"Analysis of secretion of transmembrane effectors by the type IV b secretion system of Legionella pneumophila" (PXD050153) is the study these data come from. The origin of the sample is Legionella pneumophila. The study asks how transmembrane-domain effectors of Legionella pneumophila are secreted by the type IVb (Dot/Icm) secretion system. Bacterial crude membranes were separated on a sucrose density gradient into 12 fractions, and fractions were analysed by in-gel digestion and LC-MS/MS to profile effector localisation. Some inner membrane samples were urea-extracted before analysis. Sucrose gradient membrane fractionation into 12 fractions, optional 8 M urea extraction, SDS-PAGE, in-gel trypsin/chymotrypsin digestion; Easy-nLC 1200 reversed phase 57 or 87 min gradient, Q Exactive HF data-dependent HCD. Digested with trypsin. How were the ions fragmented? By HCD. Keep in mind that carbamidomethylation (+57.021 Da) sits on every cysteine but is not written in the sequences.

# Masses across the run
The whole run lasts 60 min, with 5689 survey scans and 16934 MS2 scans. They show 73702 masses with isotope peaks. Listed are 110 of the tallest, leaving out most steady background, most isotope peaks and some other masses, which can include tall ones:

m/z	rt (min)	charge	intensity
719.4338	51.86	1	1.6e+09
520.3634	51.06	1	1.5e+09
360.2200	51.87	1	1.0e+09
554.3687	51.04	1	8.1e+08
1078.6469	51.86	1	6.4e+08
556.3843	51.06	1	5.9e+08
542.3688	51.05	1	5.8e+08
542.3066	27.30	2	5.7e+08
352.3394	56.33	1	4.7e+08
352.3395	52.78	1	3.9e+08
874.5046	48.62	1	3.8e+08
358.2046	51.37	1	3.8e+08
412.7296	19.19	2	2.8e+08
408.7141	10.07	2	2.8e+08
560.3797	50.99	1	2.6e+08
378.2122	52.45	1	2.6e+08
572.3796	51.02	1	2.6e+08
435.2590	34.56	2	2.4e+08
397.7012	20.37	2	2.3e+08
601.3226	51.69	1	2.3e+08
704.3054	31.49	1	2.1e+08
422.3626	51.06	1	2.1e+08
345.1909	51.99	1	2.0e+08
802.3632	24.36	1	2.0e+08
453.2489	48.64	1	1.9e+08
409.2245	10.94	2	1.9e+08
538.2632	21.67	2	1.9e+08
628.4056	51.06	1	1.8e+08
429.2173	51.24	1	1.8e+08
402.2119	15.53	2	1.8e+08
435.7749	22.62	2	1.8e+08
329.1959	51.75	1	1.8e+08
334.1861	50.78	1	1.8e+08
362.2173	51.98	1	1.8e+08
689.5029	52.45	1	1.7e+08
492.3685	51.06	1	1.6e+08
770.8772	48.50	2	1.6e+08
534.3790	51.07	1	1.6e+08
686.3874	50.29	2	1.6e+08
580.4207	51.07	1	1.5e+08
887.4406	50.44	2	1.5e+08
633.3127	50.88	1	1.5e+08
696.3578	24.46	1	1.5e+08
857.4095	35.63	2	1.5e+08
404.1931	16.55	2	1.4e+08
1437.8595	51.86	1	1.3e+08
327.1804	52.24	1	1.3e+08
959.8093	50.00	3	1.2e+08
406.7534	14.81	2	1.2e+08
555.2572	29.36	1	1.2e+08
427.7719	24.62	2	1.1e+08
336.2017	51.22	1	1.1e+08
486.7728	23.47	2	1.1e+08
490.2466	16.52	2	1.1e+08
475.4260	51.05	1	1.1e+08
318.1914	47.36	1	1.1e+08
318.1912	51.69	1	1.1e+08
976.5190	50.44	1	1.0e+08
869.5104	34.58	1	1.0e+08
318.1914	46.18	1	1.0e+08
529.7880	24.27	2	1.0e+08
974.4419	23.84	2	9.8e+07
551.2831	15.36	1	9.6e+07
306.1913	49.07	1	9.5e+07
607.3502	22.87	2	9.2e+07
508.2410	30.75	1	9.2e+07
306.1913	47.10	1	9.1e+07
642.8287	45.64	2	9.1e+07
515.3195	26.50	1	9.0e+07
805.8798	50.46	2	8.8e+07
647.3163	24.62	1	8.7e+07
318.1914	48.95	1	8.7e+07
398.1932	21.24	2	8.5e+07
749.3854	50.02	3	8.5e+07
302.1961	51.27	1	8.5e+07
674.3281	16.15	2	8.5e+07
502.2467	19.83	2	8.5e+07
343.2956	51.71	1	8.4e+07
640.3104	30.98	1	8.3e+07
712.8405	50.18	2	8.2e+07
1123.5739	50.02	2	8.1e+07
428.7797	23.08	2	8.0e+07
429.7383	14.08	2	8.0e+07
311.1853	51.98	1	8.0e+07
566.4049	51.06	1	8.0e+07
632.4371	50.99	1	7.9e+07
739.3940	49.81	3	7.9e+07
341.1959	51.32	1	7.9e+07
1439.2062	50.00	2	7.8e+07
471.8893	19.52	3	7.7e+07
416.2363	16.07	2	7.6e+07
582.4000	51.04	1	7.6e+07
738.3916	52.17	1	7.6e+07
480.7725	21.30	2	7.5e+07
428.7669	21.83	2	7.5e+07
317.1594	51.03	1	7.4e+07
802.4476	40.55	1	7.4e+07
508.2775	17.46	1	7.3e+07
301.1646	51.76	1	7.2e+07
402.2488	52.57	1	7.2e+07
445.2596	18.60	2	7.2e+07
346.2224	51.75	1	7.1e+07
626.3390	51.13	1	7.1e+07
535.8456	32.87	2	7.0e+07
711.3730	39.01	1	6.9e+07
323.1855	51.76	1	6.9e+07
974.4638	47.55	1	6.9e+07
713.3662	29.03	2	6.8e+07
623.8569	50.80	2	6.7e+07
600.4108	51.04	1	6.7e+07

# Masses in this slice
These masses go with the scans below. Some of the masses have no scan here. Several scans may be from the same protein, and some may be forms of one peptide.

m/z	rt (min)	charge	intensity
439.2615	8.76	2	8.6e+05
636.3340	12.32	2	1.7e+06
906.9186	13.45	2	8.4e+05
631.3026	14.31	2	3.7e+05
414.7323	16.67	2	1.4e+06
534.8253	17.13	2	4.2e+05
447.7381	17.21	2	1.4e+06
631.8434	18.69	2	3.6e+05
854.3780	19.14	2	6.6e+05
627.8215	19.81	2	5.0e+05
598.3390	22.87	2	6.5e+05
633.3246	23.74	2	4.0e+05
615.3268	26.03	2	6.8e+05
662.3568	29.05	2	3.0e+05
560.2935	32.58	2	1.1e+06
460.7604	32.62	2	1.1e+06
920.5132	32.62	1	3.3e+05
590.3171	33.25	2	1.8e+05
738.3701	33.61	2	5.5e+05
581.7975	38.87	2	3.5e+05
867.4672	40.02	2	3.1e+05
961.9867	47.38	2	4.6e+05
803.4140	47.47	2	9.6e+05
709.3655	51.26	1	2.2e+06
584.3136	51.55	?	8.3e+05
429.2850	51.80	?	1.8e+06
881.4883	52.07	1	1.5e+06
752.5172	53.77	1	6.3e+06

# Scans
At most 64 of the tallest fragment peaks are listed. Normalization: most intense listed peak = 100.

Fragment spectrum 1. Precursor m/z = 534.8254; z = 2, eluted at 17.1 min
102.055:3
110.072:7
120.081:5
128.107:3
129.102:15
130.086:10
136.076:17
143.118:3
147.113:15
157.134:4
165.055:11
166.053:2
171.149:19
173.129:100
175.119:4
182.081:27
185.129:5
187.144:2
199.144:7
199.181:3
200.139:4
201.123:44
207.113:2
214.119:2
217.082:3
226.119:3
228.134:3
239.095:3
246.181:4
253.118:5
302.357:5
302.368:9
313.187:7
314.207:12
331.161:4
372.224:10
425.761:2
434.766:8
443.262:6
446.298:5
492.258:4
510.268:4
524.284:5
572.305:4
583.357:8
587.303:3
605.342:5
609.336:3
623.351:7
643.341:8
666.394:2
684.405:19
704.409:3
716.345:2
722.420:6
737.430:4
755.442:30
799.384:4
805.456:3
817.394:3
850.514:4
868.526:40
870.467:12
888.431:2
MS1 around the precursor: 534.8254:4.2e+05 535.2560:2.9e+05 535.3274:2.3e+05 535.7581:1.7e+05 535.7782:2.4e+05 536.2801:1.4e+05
Fragment matches:
y1 +K 147.113
y2 +V 246.181
y4 +TV 446.298
y5 +H 583.357
y6 +T 684.405
y7 +A 755.442
y8 +L 868.526
y8^2 434.766
b2 +SI 201.123
b3 +L 314.207
b6 +ATH 623.351
y1-H2O 129.102
y1-NH3 130.086
y6-H2O 666.394
y7-H2O 737.430
y8-H2O 850.514
y8-H2O^2 425.761
b6-H2O 605.342
b8-H2O 805.456
a2 173.129
LA-CO internal 157.134
VV-CO internal 171.149
LA internal 185.129
VV internal 199.144
imm. H 110.072
Shortlist:
#1 SILATHTVVK, high, 98%
From: Putative copper efflux ATPase (copA2, Q8RNQ3)

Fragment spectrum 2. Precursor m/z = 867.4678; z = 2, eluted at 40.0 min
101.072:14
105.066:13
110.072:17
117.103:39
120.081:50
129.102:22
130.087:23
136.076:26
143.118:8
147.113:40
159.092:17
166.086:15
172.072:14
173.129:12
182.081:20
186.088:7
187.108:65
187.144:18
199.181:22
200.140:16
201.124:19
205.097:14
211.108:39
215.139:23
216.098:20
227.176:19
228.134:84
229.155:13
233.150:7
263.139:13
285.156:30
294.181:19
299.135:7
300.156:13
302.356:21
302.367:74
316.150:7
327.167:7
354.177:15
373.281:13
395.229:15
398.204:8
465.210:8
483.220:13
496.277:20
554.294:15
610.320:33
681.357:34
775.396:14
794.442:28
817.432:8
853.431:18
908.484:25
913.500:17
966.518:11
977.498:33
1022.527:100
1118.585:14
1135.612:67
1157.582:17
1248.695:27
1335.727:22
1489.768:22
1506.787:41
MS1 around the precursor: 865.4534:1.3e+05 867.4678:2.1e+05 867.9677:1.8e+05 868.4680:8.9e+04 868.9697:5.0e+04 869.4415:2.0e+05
Fragment matches:
y1 +K 147.113
y2 +F 294.181
y3 +T 395.229
y4 +T 496.277
y5 +N 610.320
y6 +A 681.357
y7 +L 794.442
y8 +N 908.484
y9 +N 1022.527
y10 +I 1135.612
y11 +L 1248.695
y12 +S 1335.727
y14 +GN 1506.787
b2 +VQ 228.134
b3 +G 285.156
y1-H2O 129.102
y1-NH3 130.087
y10-NH3 1118.585
y14-NH3 1489.768
b2-NH3 211.108
a2 200.140
GN internal 172.072
SL-CO internal 173.129
QG internal 186.088
LI-CO internal 199.181
SL internal 201.124
NT internal 216.098
LI internal 227.176
imm. Q 101.072
imm. F 120.081
Shortlist:
#1 VQGNSLINNLANTTFK, high, 99%
From: IcmX (IcmY) (icmX, Q5ZS30)

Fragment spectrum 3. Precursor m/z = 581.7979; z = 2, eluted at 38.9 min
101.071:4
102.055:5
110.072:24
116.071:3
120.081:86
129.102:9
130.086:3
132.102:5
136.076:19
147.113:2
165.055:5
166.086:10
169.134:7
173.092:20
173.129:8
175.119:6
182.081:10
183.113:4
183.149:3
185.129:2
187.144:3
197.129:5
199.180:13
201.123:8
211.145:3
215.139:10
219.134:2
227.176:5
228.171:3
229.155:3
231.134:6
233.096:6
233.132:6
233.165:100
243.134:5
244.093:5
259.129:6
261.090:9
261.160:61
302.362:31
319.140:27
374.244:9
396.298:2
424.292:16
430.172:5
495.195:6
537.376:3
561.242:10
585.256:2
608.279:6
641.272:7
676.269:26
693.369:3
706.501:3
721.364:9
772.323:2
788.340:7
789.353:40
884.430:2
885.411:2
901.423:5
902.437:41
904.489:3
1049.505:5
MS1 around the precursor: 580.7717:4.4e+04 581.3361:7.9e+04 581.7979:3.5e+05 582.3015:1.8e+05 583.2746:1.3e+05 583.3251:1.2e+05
Fragment matches:
y1 +Y 182.081
y2 +H 319.140
y4 +NQ 561.242
y5 +D 676.269
y6 +L 789.353
y7 +L 902.437
y8 +F 1049.505
b2 +LF 261.160
b3 +L 374.244
y3-NH3 430.172
y6-NH3 772.323
y7-H2O 884.430
y7-NH3 885.411
a2 233.165
LL-CO internal 199.180
LL internal 227.176
DNQH internal 495.195
imm. Q 101.071
imm. H 110.072
imm. F 120.081
imm. Y 136.076
Shortlist:
#1 LFLLDNQHY, high, 99%
From: SURF1-like protein (JBJ86_08900, A0AAN5T0U8)

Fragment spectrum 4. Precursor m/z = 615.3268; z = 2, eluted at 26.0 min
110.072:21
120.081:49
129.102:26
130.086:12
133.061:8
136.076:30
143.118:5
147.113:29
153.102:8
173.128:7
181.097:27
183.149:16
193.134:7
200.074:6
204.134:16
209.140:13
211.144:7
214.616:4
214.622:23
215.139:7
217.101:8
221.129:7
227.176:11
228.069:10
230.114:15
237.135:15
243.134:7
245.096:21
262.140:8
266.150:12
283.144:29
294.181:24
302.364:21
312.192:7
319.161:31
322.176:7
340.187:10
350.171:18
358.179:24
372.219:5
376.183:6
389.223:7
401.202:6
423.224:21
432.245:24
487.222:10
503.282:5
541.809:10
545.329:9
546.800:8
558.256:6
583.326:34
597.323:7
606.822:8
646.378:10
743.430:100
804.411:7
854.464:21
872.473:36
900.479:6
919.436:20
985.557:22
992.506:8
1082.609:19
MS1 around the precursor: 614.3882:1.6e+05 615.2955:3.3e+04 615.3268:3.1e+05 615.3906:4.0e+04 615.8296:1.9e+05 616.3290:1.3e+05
Fragment matches:
y1 +K 147.113
y2 +D 262.140
y3 +G 319.161
y4 +I 432.245
y5 +I 545.329
y6 +T 646.378
y7 +P 743.430
y7^2 372.219
y8 +E 872.473
y9 +I 985.557
y10 +P 1082.609
y10^2 541.809
b2 +M(+15.99)P 245.096
b3 +I 358.179
b4 +E 487.222
y1-H2O 129.102
y1-NH3 130.086
y8-H2O 854.464
b2-CH4SO 181.097
b3-CH4SO 294.181
b4-CH4SO 423.224
a2 217.101
prec-CH4SO^2 583.326
PTI internal 312.192
PIE-H2O internal 322.176
PIE internal 340.187
PTIIGD internal 597.323
Shortlist:
#1 M(+15.99)PIEPTIIGDK, high, 99%
From: Putative copper efflux ATPase (copA2, Q8RNQ3)

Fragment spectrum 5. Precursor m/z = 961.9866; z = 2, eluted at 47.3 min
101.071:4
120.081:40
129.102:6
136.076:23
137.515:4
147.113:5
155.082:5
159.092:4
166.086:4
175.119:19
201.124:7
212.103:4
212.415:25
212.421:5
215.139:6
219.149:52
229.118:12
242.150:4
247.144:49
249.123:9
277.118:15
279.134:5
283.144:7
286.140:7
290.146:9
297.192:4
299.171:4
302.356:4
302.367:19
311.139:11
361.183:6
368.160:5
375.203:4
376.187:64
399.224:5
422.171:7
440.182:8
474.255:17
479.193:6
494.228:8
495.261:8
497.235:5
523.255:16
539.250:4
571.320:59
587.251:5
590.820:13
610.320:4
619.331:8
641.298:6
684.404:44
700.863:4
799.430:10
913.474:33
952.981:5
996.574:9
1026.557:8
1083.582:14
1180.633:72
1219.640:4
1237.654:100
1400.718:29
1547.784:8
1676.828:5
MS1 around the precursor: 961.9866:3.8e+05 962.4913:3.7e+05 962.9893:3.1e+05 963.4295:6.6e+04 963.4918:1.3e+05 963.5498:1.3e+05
Fragment matches:
y1 +R 175.119
y2 +D 290.146
y3 +A 361.183
y5 +PL 571.320
y6 +L 684.404
y7 +D 799.430
y8 +N 913.474
y9 +L 1026.557
y10 +G 1083.582
y11 +P 1180.633
y11^2 590.820
y12 +G 1237.654
y12^2 619.331
y13 +Y 1400.718
y13^2 700.863
y14 +F 1547.784
y15 +E 1676.828
b2 +FV 247.144
b3 +E 376.187
b4 +F 523.255
y12-H2O 1219.640
y12-H2O^2 610.320
a2 219.149
a4 495.261
prec-H2O^2 952.981
GP internal 155.082
VE-CO internal 201.124
GPG internal 212.103
VE internal 229.118
EF-CO internal 249.123
EF internal 277.118
FY-CO internal 283.144
FY internal 311.139
FYG internal 368.160
EFY-H2O internal 422.171
EFY internal 440.182
PGLND internal 497.235
VEFY internal 539.250
imm. F 120.081
imm. Y 136.076
Shortlist:
#1 FVEFYGPGLNDLPLADR, high, 99%
From: Aconitate hydratase A (acn, P37032)

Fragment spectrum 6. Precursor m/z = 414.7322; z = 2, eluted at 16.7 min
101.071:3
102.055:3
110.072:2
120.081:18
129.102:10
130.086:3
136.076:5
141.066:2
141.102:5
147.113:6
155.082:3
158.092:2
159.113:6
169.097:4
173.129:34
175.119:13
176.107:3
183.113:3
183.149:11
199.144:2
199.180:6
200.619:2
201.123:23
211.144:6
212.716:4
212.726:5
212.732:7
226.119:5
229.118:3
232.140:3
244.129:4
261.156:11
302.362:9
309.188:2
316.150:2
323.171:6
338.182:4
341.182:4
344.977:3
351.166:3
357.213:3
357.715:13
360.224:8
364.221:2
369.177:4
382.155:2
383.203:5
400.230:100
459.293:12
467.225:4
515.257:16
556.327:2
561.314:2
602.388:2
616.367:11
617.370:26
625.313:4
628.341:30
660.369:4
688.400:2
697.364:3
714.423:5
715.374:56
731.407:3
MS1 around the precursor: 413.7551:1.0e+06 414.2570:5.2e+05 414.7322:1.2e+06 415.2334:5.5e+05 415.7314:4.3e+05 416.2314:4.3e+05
Fragment matches:
y1 +R 175.119
y2 +G 232.140
y6 660.369
y7 +A 731.407
b2 +PA 169.097
y1-NH3 158.092
a2 141.102
Shortlist:
#1 PASLIDGR, low, 40%
#2 LSPGAEVR, very low, 5%
From: Bifunctional protein FolD (folD, Q5ZVZ1), if the peptide is right

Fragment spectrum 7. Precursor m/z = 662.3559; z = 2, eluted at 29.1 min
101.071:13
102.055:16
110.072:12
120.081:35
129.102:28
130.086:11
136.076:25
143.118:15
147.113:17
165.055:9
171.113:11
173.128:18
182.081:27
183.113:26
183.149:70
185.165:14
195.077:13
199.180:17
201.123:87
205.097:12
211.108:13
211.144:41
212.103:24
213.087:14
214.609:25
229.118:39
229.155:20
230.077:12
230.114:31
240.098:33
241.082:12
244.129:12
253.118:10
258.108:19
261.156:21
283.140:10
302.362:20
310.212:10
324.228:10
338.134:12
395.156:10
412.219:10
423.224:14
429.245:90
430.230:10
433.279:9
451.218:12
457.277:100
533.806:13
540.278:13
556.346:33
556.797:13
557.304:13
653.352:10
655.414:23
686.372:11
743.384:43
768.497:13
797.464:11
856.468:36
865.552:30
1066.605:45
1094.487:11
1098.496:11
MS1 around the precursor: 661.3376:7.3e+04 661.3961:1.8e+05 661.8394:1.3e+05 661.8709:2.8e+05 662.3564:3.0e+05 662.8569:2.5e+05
Fragment matches:
y1 +K 147.113
y4 +PGQ 429.245
y5 +Q 557.304
y6 +W 743.384
y7 +I 856.468
y9 +PI 1066.605
y9^2 533.806
b2 +QE 258.108
y1-H2O 129.102
y1-NH3 130.086
y4-NH3 412.219
y5-NH3 540.278
b2-H2O 240.098
b2-NH3 241.082
b3-NH3 338.134
b4-NH3 451.218
a1 101.071
a2 230.114
prec-H2O^2 653.352
QPG internal 283.140
PII internal 324.228
imm. E 102.055
Shortlist:
#1 QEPIIWQPGQK, high, 99%
From: SURF1-like protein (JBJ86_08900, A0AAN5T0U8)

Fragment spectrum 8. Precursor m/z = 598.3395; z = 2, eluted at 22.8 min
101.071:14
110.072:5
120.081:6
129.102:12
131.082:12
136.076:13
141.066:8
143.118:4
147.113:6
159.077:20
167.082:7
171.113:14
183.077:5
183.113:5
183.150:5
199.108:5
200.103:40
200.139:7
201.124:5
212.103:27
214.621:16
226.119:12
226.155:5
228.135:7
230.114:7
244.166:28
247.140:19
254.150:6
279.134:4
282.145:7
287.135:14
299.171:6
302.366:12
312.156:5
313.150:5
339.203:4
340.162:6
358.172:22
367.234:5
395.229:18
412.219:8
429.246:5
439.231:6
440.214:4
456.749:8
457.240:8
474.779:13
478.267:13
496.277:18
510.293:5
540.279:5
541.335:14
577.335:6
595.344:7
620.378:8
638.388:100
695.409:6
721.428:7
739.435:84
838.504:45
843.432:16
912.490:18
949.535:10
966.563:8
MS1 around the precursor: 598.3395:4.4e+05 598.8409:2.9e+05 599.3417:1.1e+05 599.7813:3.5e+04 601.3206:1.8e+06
Fragment matches:
y1 +K 147.113
y2 +P 244.166
y5 +PSL 541.335
y6 +P 638.388
y7 +T 739.435
y8 +V 838.504
y9 +Q 966.563
b2 +AS 159.077
b3 +A 230.114
b4 +Q 358.172
b5 +V 457.240
y1-H2O 129.102
y2-H2O 226.155
y6-H2O 620.378
y7-H2O 721.428
y9-NH3 949.535
y9-H2O^2 474.779
y10-H2O^2 510.293
b2-H2O 141.066
b3-H2O 212.103
b4-H2O 340.162
b5-H2O 439.231
b5-NH3 440.214
b6-H2O 540.279
a2 131.082
a5 429.246
TP-CO internal 171.113
VT-H2O internal 183.113
TP internal 199.108
AQ internal 200.103
QV-CO internal 200.139
VT internal 201.124
QV internal 228.135
PPS internal 282.145
SAQ internal 287.135
AQV internal 299.171
VTPP internal 395.229
imm. Q 101.071
Shortlist:
#1 ASAQVTPPSLPK, high, 99%
From: IcmX (IcmY) (icmX, Q5ZS30)

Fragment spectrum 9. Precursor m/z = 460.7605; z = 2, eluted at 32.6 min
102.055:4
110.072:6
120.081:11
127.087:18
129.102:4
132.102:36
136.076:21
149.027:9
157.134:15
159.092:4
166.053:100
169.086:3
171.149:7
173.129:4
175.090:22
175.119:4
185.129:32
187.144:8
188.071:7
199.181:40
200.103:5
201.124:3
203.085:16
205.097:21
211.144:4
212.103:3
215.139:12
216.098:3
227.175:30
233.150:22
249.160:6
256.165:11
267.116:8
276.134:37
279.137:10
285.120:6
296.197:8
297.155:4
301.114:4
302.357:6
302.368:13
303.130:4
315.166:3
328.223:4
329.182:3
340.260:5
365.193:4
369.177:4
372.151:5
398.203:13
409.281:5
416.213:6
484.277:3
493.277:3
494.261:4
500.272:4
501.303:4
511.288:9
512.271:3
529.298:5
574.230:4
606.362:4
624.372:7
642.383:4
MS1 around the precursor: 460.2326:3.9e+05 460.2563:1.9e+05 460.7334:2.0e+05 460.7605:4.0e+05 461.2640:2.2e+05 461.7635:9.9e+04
Fragment matches:
y1 +M(+15.99) 166.053
y2 +I 279.137
b2 +IL 227.175
b3 +L 340.260
b6 +TNS 642.383
y1-CH4SO 102.055
y2-CH4SO 215.139
y4-CH4SO 416.213
b6-H2O 624.372
a2 199.181
TNS-H2O internal 285.120
NSI-H2O internal 297.155
TNS internal 303.130
NSI internal 315.166
LLT internal 328.223
LTN internal 329.182
Shortlist:
#1 ILLTNSIM(+15.99), fairly high, 95%
From: IcmX (IcmY) (icmX, Q5ZS30)

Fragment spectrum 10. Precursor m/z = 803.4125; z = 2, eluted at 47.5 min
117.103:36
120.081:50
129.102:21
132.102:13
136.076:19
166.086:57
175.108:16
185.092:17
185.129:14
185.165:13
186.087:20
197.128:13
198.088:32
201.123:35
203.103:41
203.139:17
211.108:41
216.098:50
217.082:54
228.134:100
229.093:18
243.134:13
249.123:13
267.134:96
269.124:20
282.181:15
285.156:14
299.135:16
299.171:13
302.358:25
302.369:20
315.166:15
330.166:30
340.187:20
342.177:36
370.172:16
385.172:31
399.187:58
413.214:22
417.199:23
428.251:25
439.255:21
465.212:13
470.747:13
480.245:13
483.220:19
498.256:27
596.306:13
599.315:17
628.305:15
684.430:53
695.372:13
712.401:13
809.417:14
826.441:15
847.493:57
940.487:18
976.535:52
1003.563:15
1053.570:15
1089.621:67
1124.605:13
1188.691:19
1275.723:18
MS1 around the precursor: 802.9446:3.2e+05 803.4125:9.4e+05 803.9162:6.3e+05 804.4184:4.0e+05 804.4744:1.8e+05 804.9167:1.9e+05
Fragment matches:
y1 +F 166.086
y2 +T 267.134
b2 +VQ 228.134
b3 +G 285.156
b6 +NSL 599.315
b7 +I 712.401
b8 +N 826.441
b9 +N 940.487
b10 +L 1053.570
b11 +A 1124.605
y2-H2O 249.123
b2-NH3 211.108
b7-NH3 695.372
b8-NH3 809.417
NLA internal 299.171
NSL internal 315.166
INN internal 342.177
NNLA internal 413.214
NSLI internal 428.251
imm. F 120.081
Shortlist:
#1 VQGNSLINNLANTTF, fairly high, 90%
From: IcmX (IcmY) (icmX, Q5ZS30)

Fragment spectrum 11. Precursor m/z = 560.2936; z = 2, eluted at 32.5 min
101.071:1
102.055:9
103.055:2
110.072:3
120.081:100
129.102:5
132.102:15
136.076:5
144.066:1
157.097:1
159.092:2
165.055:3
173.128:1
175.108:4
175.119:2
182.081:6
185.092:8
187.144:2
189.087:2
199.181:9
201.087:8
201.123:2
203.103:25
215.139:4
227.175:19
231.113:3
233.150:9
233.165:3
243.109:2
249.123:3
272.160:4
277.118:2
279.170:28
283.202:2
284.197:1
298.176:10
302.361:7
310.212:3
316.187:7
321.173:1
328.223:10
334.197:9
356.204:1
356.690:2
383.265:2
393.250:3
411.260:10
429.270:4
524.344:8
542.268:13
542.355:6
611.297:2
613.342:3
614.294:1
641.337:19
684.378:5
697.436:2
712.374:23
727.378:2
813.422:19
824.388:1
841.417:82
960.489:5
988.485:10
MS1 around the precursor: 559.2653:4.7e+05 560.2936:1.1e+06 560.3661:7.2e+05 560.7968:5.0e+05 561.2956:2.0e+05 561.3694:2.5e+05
Fragment matches:
y1 +I 132.102
y2 +F 279.170
b6 614.294
b7 +L 727.378
b8 +N 841.417
b9 +F 988.485
b8-NH3 824.388
a8 813.422
a9 960.489
imm. Q 101.071
imm. F 120.081
Shortlist:
#1 SQAQQALNFI, very low, 25%
From: IcmX (IcmY) (icmX, Q5ZS30), if the peptide is right

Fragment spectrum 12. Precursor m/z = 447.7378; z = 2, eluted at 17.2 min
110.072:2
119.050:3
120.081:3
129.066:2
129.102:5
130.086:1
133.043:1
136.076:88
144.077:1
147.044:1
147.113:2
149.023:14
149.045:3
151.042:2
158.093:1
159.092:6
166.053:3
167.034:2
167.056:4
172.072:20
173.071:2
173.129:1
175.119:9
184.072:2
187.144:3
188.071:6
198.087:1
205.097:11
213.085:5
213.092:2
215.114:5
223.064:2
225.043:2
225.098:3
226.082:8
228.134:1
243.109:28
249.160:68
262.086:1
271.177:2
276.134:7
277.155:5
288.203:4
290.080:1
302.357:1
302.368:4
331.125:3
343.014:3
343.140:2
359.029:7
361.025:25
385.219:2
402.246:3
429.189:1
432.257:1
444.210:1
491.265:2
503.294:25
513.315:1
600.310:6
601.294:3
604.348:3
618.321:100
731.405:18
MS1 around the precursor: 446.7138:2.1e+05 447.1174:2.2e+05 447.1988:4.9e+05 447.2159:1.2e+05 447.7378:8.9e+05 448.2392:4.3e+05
Fragment matches:
y1 +R 175.119
y2 +I 288.203
y3 +N 402.246
y4 +T 503.294
y5 +D 618.321
y6 +I 731.405
b2 +YI 277.155
y1-NH3 158.093
y2-NH3 271.177
y3-NH3 385.219
y5-H2O 600.310
y5-NH3 601.294
a2 249.160
NI internal 228.134
DTN internal 331.125
IDTN internal 444.210
imm. Y 136.076
Shortlist:
#1 YIDTNIR, high, 99%
From: Putative copper efflux ATPase (copA2, Q8RNQ3)

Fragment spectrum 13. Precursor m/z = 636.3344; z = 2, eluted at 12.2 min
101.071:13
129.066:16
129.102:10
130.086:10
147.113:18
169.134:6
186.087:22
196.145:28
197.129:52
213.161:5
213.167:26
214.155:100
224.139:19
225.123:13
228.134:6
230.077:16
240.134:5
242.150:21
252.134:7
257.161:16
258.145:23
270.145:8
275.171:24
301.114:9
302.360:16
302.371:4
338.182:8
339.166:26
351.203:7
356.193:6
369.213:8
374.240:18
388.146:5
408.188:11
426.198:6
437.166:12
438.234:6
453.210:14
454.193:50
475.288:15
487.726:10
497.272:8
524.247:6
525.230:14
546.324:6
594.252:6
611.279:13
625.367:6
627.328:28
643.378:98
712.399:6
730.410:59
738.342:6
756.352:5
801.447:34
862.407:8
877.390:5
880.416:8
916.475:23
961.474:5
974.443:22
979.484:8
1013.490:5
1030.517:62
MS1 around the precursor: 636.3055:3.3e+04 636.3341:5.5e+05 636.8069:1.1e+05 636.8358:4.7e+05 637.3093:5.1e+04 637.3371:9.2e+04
Fragment matches:
y1 +K 147.113
y2 +Q 275.171
y3 +V 374.240
y4 +T 475.288
y5 +A 546.324
y6 +P 643.378
y7 +S 730.410
y8 +A 801.447
y9 +D 916.475
y10 +N 1030.517
b2 +QI 242.150
b3 +N 356.193
y1-H2O 129.102
y1-NH3 130.086
y2-H2O 257.161
y2-NH3 258.145
y6-H2O 625.367
y7-H2O 712.399
y10-NH3 1013.490
b2-H2O 224.139
b2-NH3 225.123
b3-H2O 338.182
b3-NH3 339.166
b4-H2O 453.210
b4-NH3 454.193
b5-H2O 524.247
b5-NH3 525.230
b6-H2O 611.279
b9-H2O 880.416
b10-H2O 979.484
a1 101.071
a2 214.155
prec-H2O^2 627.328
IN internal 228.134
ND internal 230.077
PAT-H2O internal 252.134
PAT internal 270.145
NDA internal 301.114
PATV internal 369.213
NDAS internal 388.146
PATVQ internal 497.272
Shortlist:
#1 QINDASPATVQK, high, 99%
From: IcmX (IcmY) (icmX, Q5ZS30)

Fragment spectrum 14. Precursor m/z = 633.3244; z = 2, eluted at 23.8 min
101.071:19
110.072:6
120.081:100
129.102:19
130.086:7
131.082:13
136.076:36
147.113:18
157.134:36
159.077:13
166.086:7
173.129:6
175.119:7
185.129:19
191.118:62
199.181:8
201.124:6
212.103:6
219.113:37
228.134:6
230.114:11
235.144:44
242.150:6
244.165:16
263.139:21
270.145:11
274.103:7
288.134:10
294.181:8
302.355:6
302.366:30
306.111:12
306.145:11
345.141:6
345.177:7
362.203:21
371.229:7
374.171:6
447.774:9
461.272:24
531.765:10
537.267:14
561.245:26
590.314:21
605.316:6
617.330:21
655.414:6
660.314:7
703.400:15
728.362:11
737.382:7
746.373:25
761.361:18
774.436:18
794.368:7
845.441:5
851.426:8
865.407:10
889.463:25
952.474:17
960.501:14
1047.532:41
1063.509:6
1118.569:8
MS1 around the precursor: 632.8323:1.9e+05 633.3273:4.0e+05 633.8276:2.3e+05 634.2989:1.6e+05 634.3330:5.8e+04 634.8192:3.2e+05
Fragment matches:
y1 +K 147.113
y3 +NT 362.203
y4 +V 461.272
y5 +E 590.314
y6 +L 703.400
y7 +A 774.436
y8 +D 889.463
y9 +A 960.501
y10 +S 1047.532
y11 +A 1118.569
b2 +FA 219.113
b3 +S 306.145
y1-H2O 129.102
y1-NH3 130.086
y3-NH3 345.177
b3-H2O 288.134
a2 191.118
AS-CO internal 131.082
AL-CO internal 157.134
AS internal 159.077
AL internal 185.129
ASA-H2O internal 212.103
ASA internal 230.114
SAD internal 274.103
ASAD internal 345.141
imm. F 120.081
Shortlist:
#1 FASADALEVNTK, high, 99%
From: Aconitate hydratase A (acn, P37032)

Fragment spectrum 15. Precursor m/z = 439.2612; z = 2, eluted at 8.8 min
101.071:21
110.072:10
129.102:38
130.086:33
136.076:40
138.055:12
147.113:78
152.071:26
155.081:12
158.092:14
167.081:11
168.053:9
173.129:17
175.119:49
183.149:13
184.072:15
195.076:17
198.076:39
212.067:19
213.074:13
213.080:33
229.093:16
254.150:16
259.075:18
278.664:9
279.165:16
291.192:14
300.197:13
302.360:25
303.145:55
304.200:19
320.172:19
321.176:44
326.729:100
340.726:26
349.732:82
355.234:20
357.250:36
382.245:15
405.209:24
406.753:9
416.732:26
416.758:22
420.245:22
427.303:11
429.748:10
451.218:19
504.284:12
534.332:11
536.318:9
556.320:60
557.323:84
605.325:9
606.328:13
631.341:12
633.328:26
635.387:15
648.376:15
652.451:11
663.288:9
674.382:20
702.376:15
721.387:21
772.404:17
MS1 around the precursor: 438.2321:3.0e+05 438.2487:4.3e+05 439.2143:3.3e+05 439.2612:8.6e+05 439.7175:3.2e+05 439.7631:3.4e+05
Fragment matches: -
Shortlist: no confident match

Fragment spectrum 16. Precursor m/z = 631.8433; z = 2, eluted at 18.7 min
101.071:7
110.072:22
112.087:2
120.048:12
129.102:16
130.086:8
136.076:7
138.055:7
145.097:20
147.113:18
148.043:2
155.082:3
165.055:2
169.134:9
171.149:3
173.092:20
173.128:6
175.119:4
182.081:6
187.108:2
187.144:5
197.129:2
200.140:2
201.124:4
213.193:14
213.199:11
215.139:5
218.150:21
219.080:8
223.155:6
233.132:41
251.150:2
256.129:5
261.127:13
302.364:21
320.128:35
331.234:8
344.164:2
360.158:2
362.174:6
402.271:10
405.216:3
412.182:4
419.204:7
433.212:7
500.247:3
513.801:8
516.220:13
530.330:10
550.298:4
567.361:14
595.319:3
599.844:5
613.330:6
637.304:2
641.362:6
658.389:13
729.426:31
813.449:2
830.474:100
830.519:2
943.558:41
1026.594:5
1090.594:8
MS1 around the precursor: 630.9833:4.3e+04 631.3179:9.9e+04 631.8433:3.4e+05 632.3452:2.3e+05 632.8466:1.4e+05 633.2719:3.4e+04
Fragment matches:
y1 +K 147.113
y2 +A 218.150
y3 +L 331.234
y4 +A 402.271
y5 +Q 530.330
y6 +Q 658.389
y7 +A 729.426
y8 +T 830.474
y9 +I 943.558
y10 +M(+15.99) 1090.594
b2 +TA 173.092
b3 +M(+15.99) 320.128
b4 +I 433.212
y1-H2O 129.102
y1-NH3 130.086
y2-H2O 200.140
y2-NH3 201.124
y6-NH3 641.362
y8-NH3 813.449
y10-CH4SO 1026.594
b2-H2O 155.082
b3-CH4SO 256.129
a2 145.097
a4 405.216
prec-CH4SO^2 599.844
IT-CO internal 187.144
IT-H2O internal 197.129
IT internal 215.139
AM(+15.99) internal 219.080
M(+15.99)I-CO internal 233.132
M(+15.99)I internal 261.127
M(+15.99)IT-H2O internal 344.164
M(+15.99)IT internal 362.174
imm. Q 101.071
Shortlist:
#1 TAM(+15.99)ITAQQALAK, high, 99%
From: SURF1-like protein (JBJ86_08900, A0AAN5T0U8)

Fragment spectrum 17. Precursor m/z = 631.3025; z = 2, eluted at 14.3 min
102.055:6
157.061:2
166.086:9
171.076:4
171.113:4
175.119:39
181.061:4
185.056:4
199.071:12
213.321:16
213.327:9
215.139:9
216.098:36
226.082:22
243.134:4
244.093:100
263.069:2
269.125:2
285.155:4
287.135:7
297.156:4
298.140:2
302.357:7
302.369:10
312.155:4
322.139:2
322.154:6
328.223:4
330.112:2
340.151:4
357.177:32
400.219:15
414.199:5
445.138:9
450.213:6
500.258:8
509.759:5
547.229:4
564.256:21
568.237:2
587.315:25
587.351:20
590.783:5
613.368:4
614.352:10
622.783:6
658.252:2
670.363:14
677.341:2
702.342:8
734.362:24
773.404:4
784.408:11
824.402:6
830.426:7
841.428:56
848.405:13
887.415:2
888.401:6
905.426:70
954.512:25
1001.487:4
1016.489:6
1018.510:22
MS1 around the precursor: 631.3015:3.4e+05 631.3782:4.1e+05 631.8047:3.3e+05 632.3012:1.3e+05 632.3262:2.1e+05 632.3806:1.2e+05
Fragment matches:
y1 +R 175.119
y2 +M(+15.99) 322.154
y3 +Q 450.213
y4 +N 564.256
y5 +L 677.341
y6 +G 734.362
y7 +N 848.405
y8 +G 905.426
y9 +I 1018.510
y9^2 509.759
b2 +NE 244.093
b3 +I 357.177
b4 +G 414.199
y4-CH4SO 500.258
y4-NH3 547.229
y6-CH4SO 670.363
y7-CH4SO 784.408
y8-CH4SO 841.428
y8-NH3 888.401
y9-CH4SO 954.512
y9-NH3 1001.487
b2-H2O 226.082
b3-NH3 340.151
b6-NH3 568.237
a2 216.098
prec-NH3^2 622.783
IG internal 171.113
EI-CO internal 215.139
EI internal 243.134
IGN internal 285.155
imm. E 102.055
Shortlist:
#1 NEIGNGLNQM(+15.99)R, high, 99%
From: Putative copper efflux ATPase (copA2, Q8RNQ3)

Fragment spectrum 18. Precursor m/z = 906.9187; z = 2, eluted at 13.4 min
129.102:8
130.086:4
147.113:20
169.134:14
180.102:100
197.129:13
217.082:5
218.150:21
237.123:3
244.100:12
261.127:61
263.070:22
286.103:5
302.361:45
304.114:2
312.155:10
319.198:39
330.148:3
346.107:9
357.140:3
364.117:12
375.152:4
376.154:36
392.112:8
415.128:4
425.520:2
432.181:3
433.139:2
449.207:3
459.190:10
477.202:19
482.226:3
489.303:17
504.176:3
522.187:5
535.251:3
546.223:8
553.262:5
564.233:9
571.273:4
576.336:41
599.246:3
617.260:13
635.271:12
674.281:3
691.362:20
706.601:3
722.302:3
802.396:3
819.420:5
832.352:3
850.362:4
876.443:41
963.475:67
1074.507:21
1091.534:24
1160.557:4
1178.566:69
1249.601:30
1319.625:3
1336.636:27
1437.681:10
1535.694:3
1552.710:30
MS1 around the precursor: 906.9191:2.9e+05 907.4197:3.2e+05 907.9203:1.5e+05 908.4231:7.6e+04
Fragment matches:
y1 +K 147.113
y2 +A 218.150
y3 +T 319.198
y5 +GL 489.303
y6 +S 576.336
y7 +D 691.362
y8 +Q 819.420
y9 +G 876.443
y10 +S 963.475
y11 +Q 1091.534
y12 +S 1178.566
y13 +A 1249.601
y14 +S 1336.636
y15 +T 1437.681
y16 +D 1552.710
b2 +LM(+15.99) 261.127
b3 +D 376.154
b4 +T 477.202
b5 +S 564.233
b6 +A 635.271
b7 +S 722.302
b8 +Q 850.362
y1-H2O 129.102
y1-NH3 130.086
y8-NH3 802.396
y11-NH3 1074.507
y12-H2O 1160.557
y16-NH3 1535.694
b2-CH4SO 197.129
b3-CH4SO 312.155
b4-H2O 459.190
b5-H2O 546.223
b6-CH4SO 571.273
b6-H2O 617.260
b8-H2O 832.352
a4 449.207
DT internal 217.082
M(+15.99)D internal 263.070
DTS-H2O internal 286.103
DTS internal 304.114
M(+15.99)DT-H2O internal 346.107
M(+15.99)DT internal 364.117
DTSA internal 375.152
Shortlist:
#1 LM(+15.99)DTSASQSGQDSGLTAK, high, 99%
From: IcmX (IcmY) (icmX, Q5ZS30)

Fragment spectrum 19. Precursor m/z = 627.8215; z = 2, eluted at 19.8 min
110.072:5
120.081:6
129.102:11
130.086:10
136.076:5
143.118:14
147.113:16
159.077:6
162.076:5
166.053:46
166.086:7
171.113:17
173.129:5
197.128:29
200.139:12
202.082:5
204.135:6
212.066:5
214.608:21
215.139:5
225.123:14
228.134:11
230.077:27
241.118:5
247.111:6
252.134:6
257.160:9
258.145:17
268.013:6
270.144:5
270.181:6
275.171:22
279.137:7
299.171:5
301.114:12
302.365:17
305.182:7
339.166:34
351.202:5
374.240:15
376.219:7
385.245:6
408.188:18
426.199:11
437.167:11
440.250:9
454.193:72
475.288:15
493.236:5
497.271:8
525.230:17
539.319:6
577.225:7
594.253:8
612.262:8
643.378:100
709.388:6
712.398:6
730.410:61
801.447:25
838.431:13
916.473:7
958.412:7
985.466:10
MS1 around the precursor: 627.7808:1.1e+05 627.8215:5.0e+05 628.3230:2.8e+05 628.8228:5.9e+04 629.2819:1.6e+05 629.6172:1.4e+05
Against scan 13, this peptide measures about 17.03 Da lighter. Shared peaks include scan 13's y1, y2, y3, y4, y6, y7, y8 and y9. Moved by the same mass: that scan's b2 to 225.123, b3 to 339.166.
Fragment matches:
y1 +K 147.113
y2 +Q 275.171
y3 +V 374.240
y4 +T 475.288
y6 +PA 643.378
y7 +S 730.410
y8 +A 801.447
y9 +D 916.473
b2 +(-17.03)-QI 225.123
b3 +N 339.166
b4 +D 454.193
b5 +A 525.230
b6 +S 612.262
y1-H2O 129.102
y1-NH3 130.086
y2-H2O 257.160
y2-NH3 258.145
y7-H2O 712.398
b4-NH3 437.167
b6-H2O 594.253
a2 197.128
a4 426.199
AS internal 159.077
IN-CO internal 200.139
ND-CO internal 202.082
IN internal 228.134
ND internal 230.077
PAT-H2O internal 252.134
PAT internal 270.144
NDA internal 301.114
PATVQ internal 497.271
Shortlist:
#1 (-17.03)-QINDASPATVQK, high, 99%
From: IcmX (IcmY) (icmX, Q5ZS30)

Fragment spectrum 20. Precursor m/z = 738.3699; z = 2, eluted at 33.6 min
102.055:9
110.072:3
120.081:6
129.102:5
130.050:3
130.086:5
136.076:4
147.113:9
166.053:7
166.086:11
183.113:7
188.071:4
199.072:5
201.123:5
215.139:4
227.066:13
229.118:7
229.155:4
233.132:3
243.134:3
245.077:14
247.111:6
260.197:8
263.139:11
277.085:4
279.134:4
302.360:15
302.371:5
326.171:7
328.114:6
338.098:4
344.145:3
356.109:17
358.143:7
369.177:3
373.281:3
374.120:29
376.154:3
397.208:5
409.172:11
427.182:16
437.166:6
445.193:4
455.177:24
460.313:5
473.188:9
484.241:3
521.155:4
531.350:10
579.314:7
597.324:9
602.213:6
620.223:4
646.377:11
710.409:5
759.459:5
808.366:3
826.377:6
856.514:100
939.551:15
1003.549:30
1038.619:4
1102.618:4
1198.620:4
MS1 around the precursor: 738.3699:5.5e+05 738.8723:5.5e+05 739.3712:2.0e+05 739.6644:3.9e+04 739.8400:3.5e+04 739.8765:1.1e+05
Fragment matches:
y1 +K 147.113
y2 +I 260.197
y3 +L 373.281
y4 +S 460.313
y5 +A 531.350
y6 +D 646.377
y7 +L 759.459
y8 +P 856.514
y9 +M(+15.99) 1003.549
y10 +V 1102.618
b2 +ED 245.077
b3 +E 374.120
b4 +V 473.188
b5 +M(+15.99) 620.223
y1-H2O 129.102
y1-NH3 130.086
y9-CH4SO 939.551
y10-CH4SO 1038.619
b2-H2O 227.066
b3-H2O 356.109
b4-H2O 455.177
b5-H2O 602.213
a1 102.055
a4 445.193
SL-H2O internal 183.113
SL internal 201.123
EV internal 229.118
VM(+15.99) internal 247.111
PLD internal 326.171
DEV internal 344.145
EVM(+15.99)-H2O internal 358.143
EVM(+15.99) internal 376.154
PLDA internal 397.208
PLDAS internal 484.241
PLDASL internal 597.324
Shortlist:
#1 EDEVM(+15.99)PLDASLIK, high, 99%
From: Putative copper efflux ATPase (copA2, Q8RNQ3)

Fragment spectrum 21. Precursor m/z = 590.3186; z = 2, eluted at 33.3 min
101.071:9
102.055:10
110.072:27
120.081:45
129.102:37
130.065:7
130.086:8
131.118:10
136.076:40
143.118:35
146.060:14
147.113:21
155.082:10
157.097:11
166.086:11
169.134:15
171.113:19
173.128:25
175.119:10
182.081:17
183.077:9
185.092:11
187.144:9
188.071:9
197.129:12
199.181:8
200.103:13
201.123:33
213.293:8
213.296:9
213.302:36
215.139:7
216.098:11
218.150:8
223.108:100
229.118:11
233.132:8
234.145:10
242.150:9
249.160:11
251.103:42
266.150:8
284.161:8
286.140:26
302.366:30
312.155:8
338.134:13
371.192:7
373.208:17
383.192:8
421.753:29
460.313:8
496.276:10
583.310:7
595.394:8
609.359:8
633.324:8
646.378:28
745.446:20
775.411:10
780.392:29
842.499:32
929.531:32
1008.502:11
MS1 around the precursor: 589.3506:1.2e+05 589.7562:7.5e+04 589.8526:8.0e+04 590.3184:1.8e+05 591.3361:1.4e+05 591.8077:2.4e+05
Fragment matches:
y1 +K 147.113
y2 +S 234.145
y4 +LI 460.313
y6 +AD 646.378
y7 +V 745.446
y8 +P 842.499
y8^2 421.753
y9 +S 929.531
b2 +SY 251.103
b3 +S 338.134
y1-H2O 129.102
y1-NH3 130.086
a2 223.108
SPV-H2O internal 266.150
SPV internal 284.161
VAD internal 286.140
PVAD internal 383.192
PVADL internal 496.276
PVADLI internal 609.359
imm. Y 136.076
Shortlist:
#1 SYSPVADLISK, fairly high, 95%
From: Ribonuclease HII (rnhB, Q5ZVR7)

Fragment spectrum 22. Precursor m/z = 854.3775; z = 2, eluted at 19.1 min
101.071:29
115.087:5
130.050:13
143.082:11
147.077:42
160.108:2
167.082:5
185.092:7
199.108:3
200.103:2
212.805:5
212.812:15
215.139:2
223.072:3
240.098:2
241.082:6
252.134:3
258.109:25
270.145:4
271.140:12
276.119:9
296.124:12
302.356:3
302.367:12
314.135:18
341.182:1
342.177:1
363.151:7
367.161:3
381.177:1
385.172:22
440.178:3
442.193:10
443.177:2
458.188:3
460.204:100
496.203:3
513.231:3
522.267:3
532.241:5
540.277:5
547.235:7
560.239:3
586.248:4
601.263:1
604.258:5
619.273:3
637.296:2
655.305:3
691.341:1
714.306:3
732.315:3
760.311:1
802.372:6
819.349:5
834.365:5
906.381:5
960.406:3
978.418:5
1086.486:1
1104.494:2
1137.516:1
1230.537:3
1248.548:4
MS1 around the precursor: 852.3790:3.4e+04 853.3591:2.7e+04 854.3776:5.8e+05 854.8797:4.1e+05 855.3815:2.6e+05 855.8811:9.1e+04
Fragment matches:
y1 +Q 147.077
y2 +E 276.119
y3 +S 363.151
y4 +P 460.204
y5 +S 547.235
y6 +G 604.258
y7 +Q 732.315
y8 +S 819.349
y9 +S 906.381
b2 +AA 143.082
b3 +Q 271.140
b6 +PTA 540.277
b7 +D 655.305
b8 +F 802.372
b11 +SSQ 1104.494
b13 +GS 1248.548
y1-NH3 130.050
y2-H2O 258.109
y4-H2O 442.193
y4-NH3 443.177
y6-H2O 586.248
y7-H2O 714.306
b6-H2O 522.267
b7-H2O 637.296
b11-H2O 1086.486
b13-H2O 1230.537
a2 115.087
SP-H2O internal 167.082
SP internal 185.092
PT internal 199.108
AQ internal 200.103
PTA-H2O internal 252.134
PTA internal 270.145
PSE-H2O internal 296.124
PSE internal 314.135
PTAD internal 385.172
PTADF internal 532.241
PTADFS internal 619.273
imm. Q 101.071
Shortlist:
#1 AAQPTADFSSQGSPSEQ, high, 99%
From: IcmX (IcmY) (icmX, Q5ZS30)

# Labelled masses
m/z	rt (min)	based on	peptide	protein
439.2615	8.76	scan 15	unknown	-
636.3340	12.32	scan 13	QINDASPATVQK	icmX
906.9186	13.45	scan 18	LM(+15.99)DTSASQSGQDSGLTAK	icmX
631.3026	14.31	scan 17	NEIGNGLNQM(+15.99)R	copA2
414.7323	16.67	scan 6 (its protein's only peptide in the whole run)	PASLIDGR (only a guess)	folD, if the peptide is right (rests on one peptide)
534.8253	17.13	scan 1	SILATHTVVK	copA2
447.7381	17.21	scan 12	YIDTNIR	copA2
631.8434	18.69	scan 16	TAM(+15.99)ITAQQALAK	SURF1-like protein (A0AAN5T0U8)
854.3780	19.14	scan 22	AAQPTADFSSQGSPSEQ	icmX
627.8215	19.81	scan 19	(-17.03)-QINDASPATVQK	icmX
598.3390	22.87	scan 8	ASAQVTPPSLPK	icmX
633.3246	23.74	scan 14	FASADALEVNTK	acn
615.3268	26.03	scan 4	M(+15.99)PIEPTIIGDK	copA2
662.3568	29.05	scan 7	QEPIIWQPGQK	SURF1-like protein (A0AAN5T0U8)
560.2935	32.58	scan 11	SQAQQALNFI (only a guess)	icmX, if the peptide is right
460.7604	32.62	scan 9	ILLTNSIM(+15.99)	icmX
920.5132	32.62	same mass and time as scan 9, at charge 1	ILLTNSIM(+15.99)	icmX
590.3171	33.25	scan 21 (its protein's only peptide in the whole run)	SYSPVADLISK	rnhB (rests on one peptide)
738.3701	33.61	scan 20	EDEVM(+15.99)PLDASLIK	copA2
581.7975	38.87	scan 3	LFLLDNQHY	SURF1-like protein (A0AAN5T0U8)
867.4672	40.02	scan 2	VQGNSLINNLANTTFK	icmX
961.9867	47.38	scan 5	FVEFYGPGLNDLPLADR	acn
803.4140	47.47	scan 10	VQGNSLINNLANTTF	icmX
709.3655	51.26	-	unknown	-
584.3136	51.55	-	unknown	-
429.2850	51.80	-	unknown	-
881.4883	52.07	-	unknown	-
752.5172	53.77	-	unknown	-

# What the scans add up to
- Scans 1, 4, 12, 17 and 20: 5 peptides of Putative copper efflux ATPase (copA2, Q8RNQ3). These scans cover residues 649-659, 836-848, 950-956 and 988-1008 of its 1060 residues.
- Scans 2, 8, 9, 10, 13, 18, 19 and 22: 7 peptides of IcmX (IcmY) (icmX, Q5ZS30). These scans cover residues 106-121, 253-270, 283-294, 402-413, 436-443 and 450-466 of its 466 residues. Scan 11 may belong here too.
- Scans 3, 7 and 16: 3 peptides of SURF1-like protein (JBJ86_08900, A0AAN5T0U8). These scans cover residues 43-65 and 83-91 of its 242 residues.
- Scans 5 and 14: 2 peptides of Aconitate hydratase A (acn, P37032). These scans cover residues 138-149 and 286-302 of its 891 residues.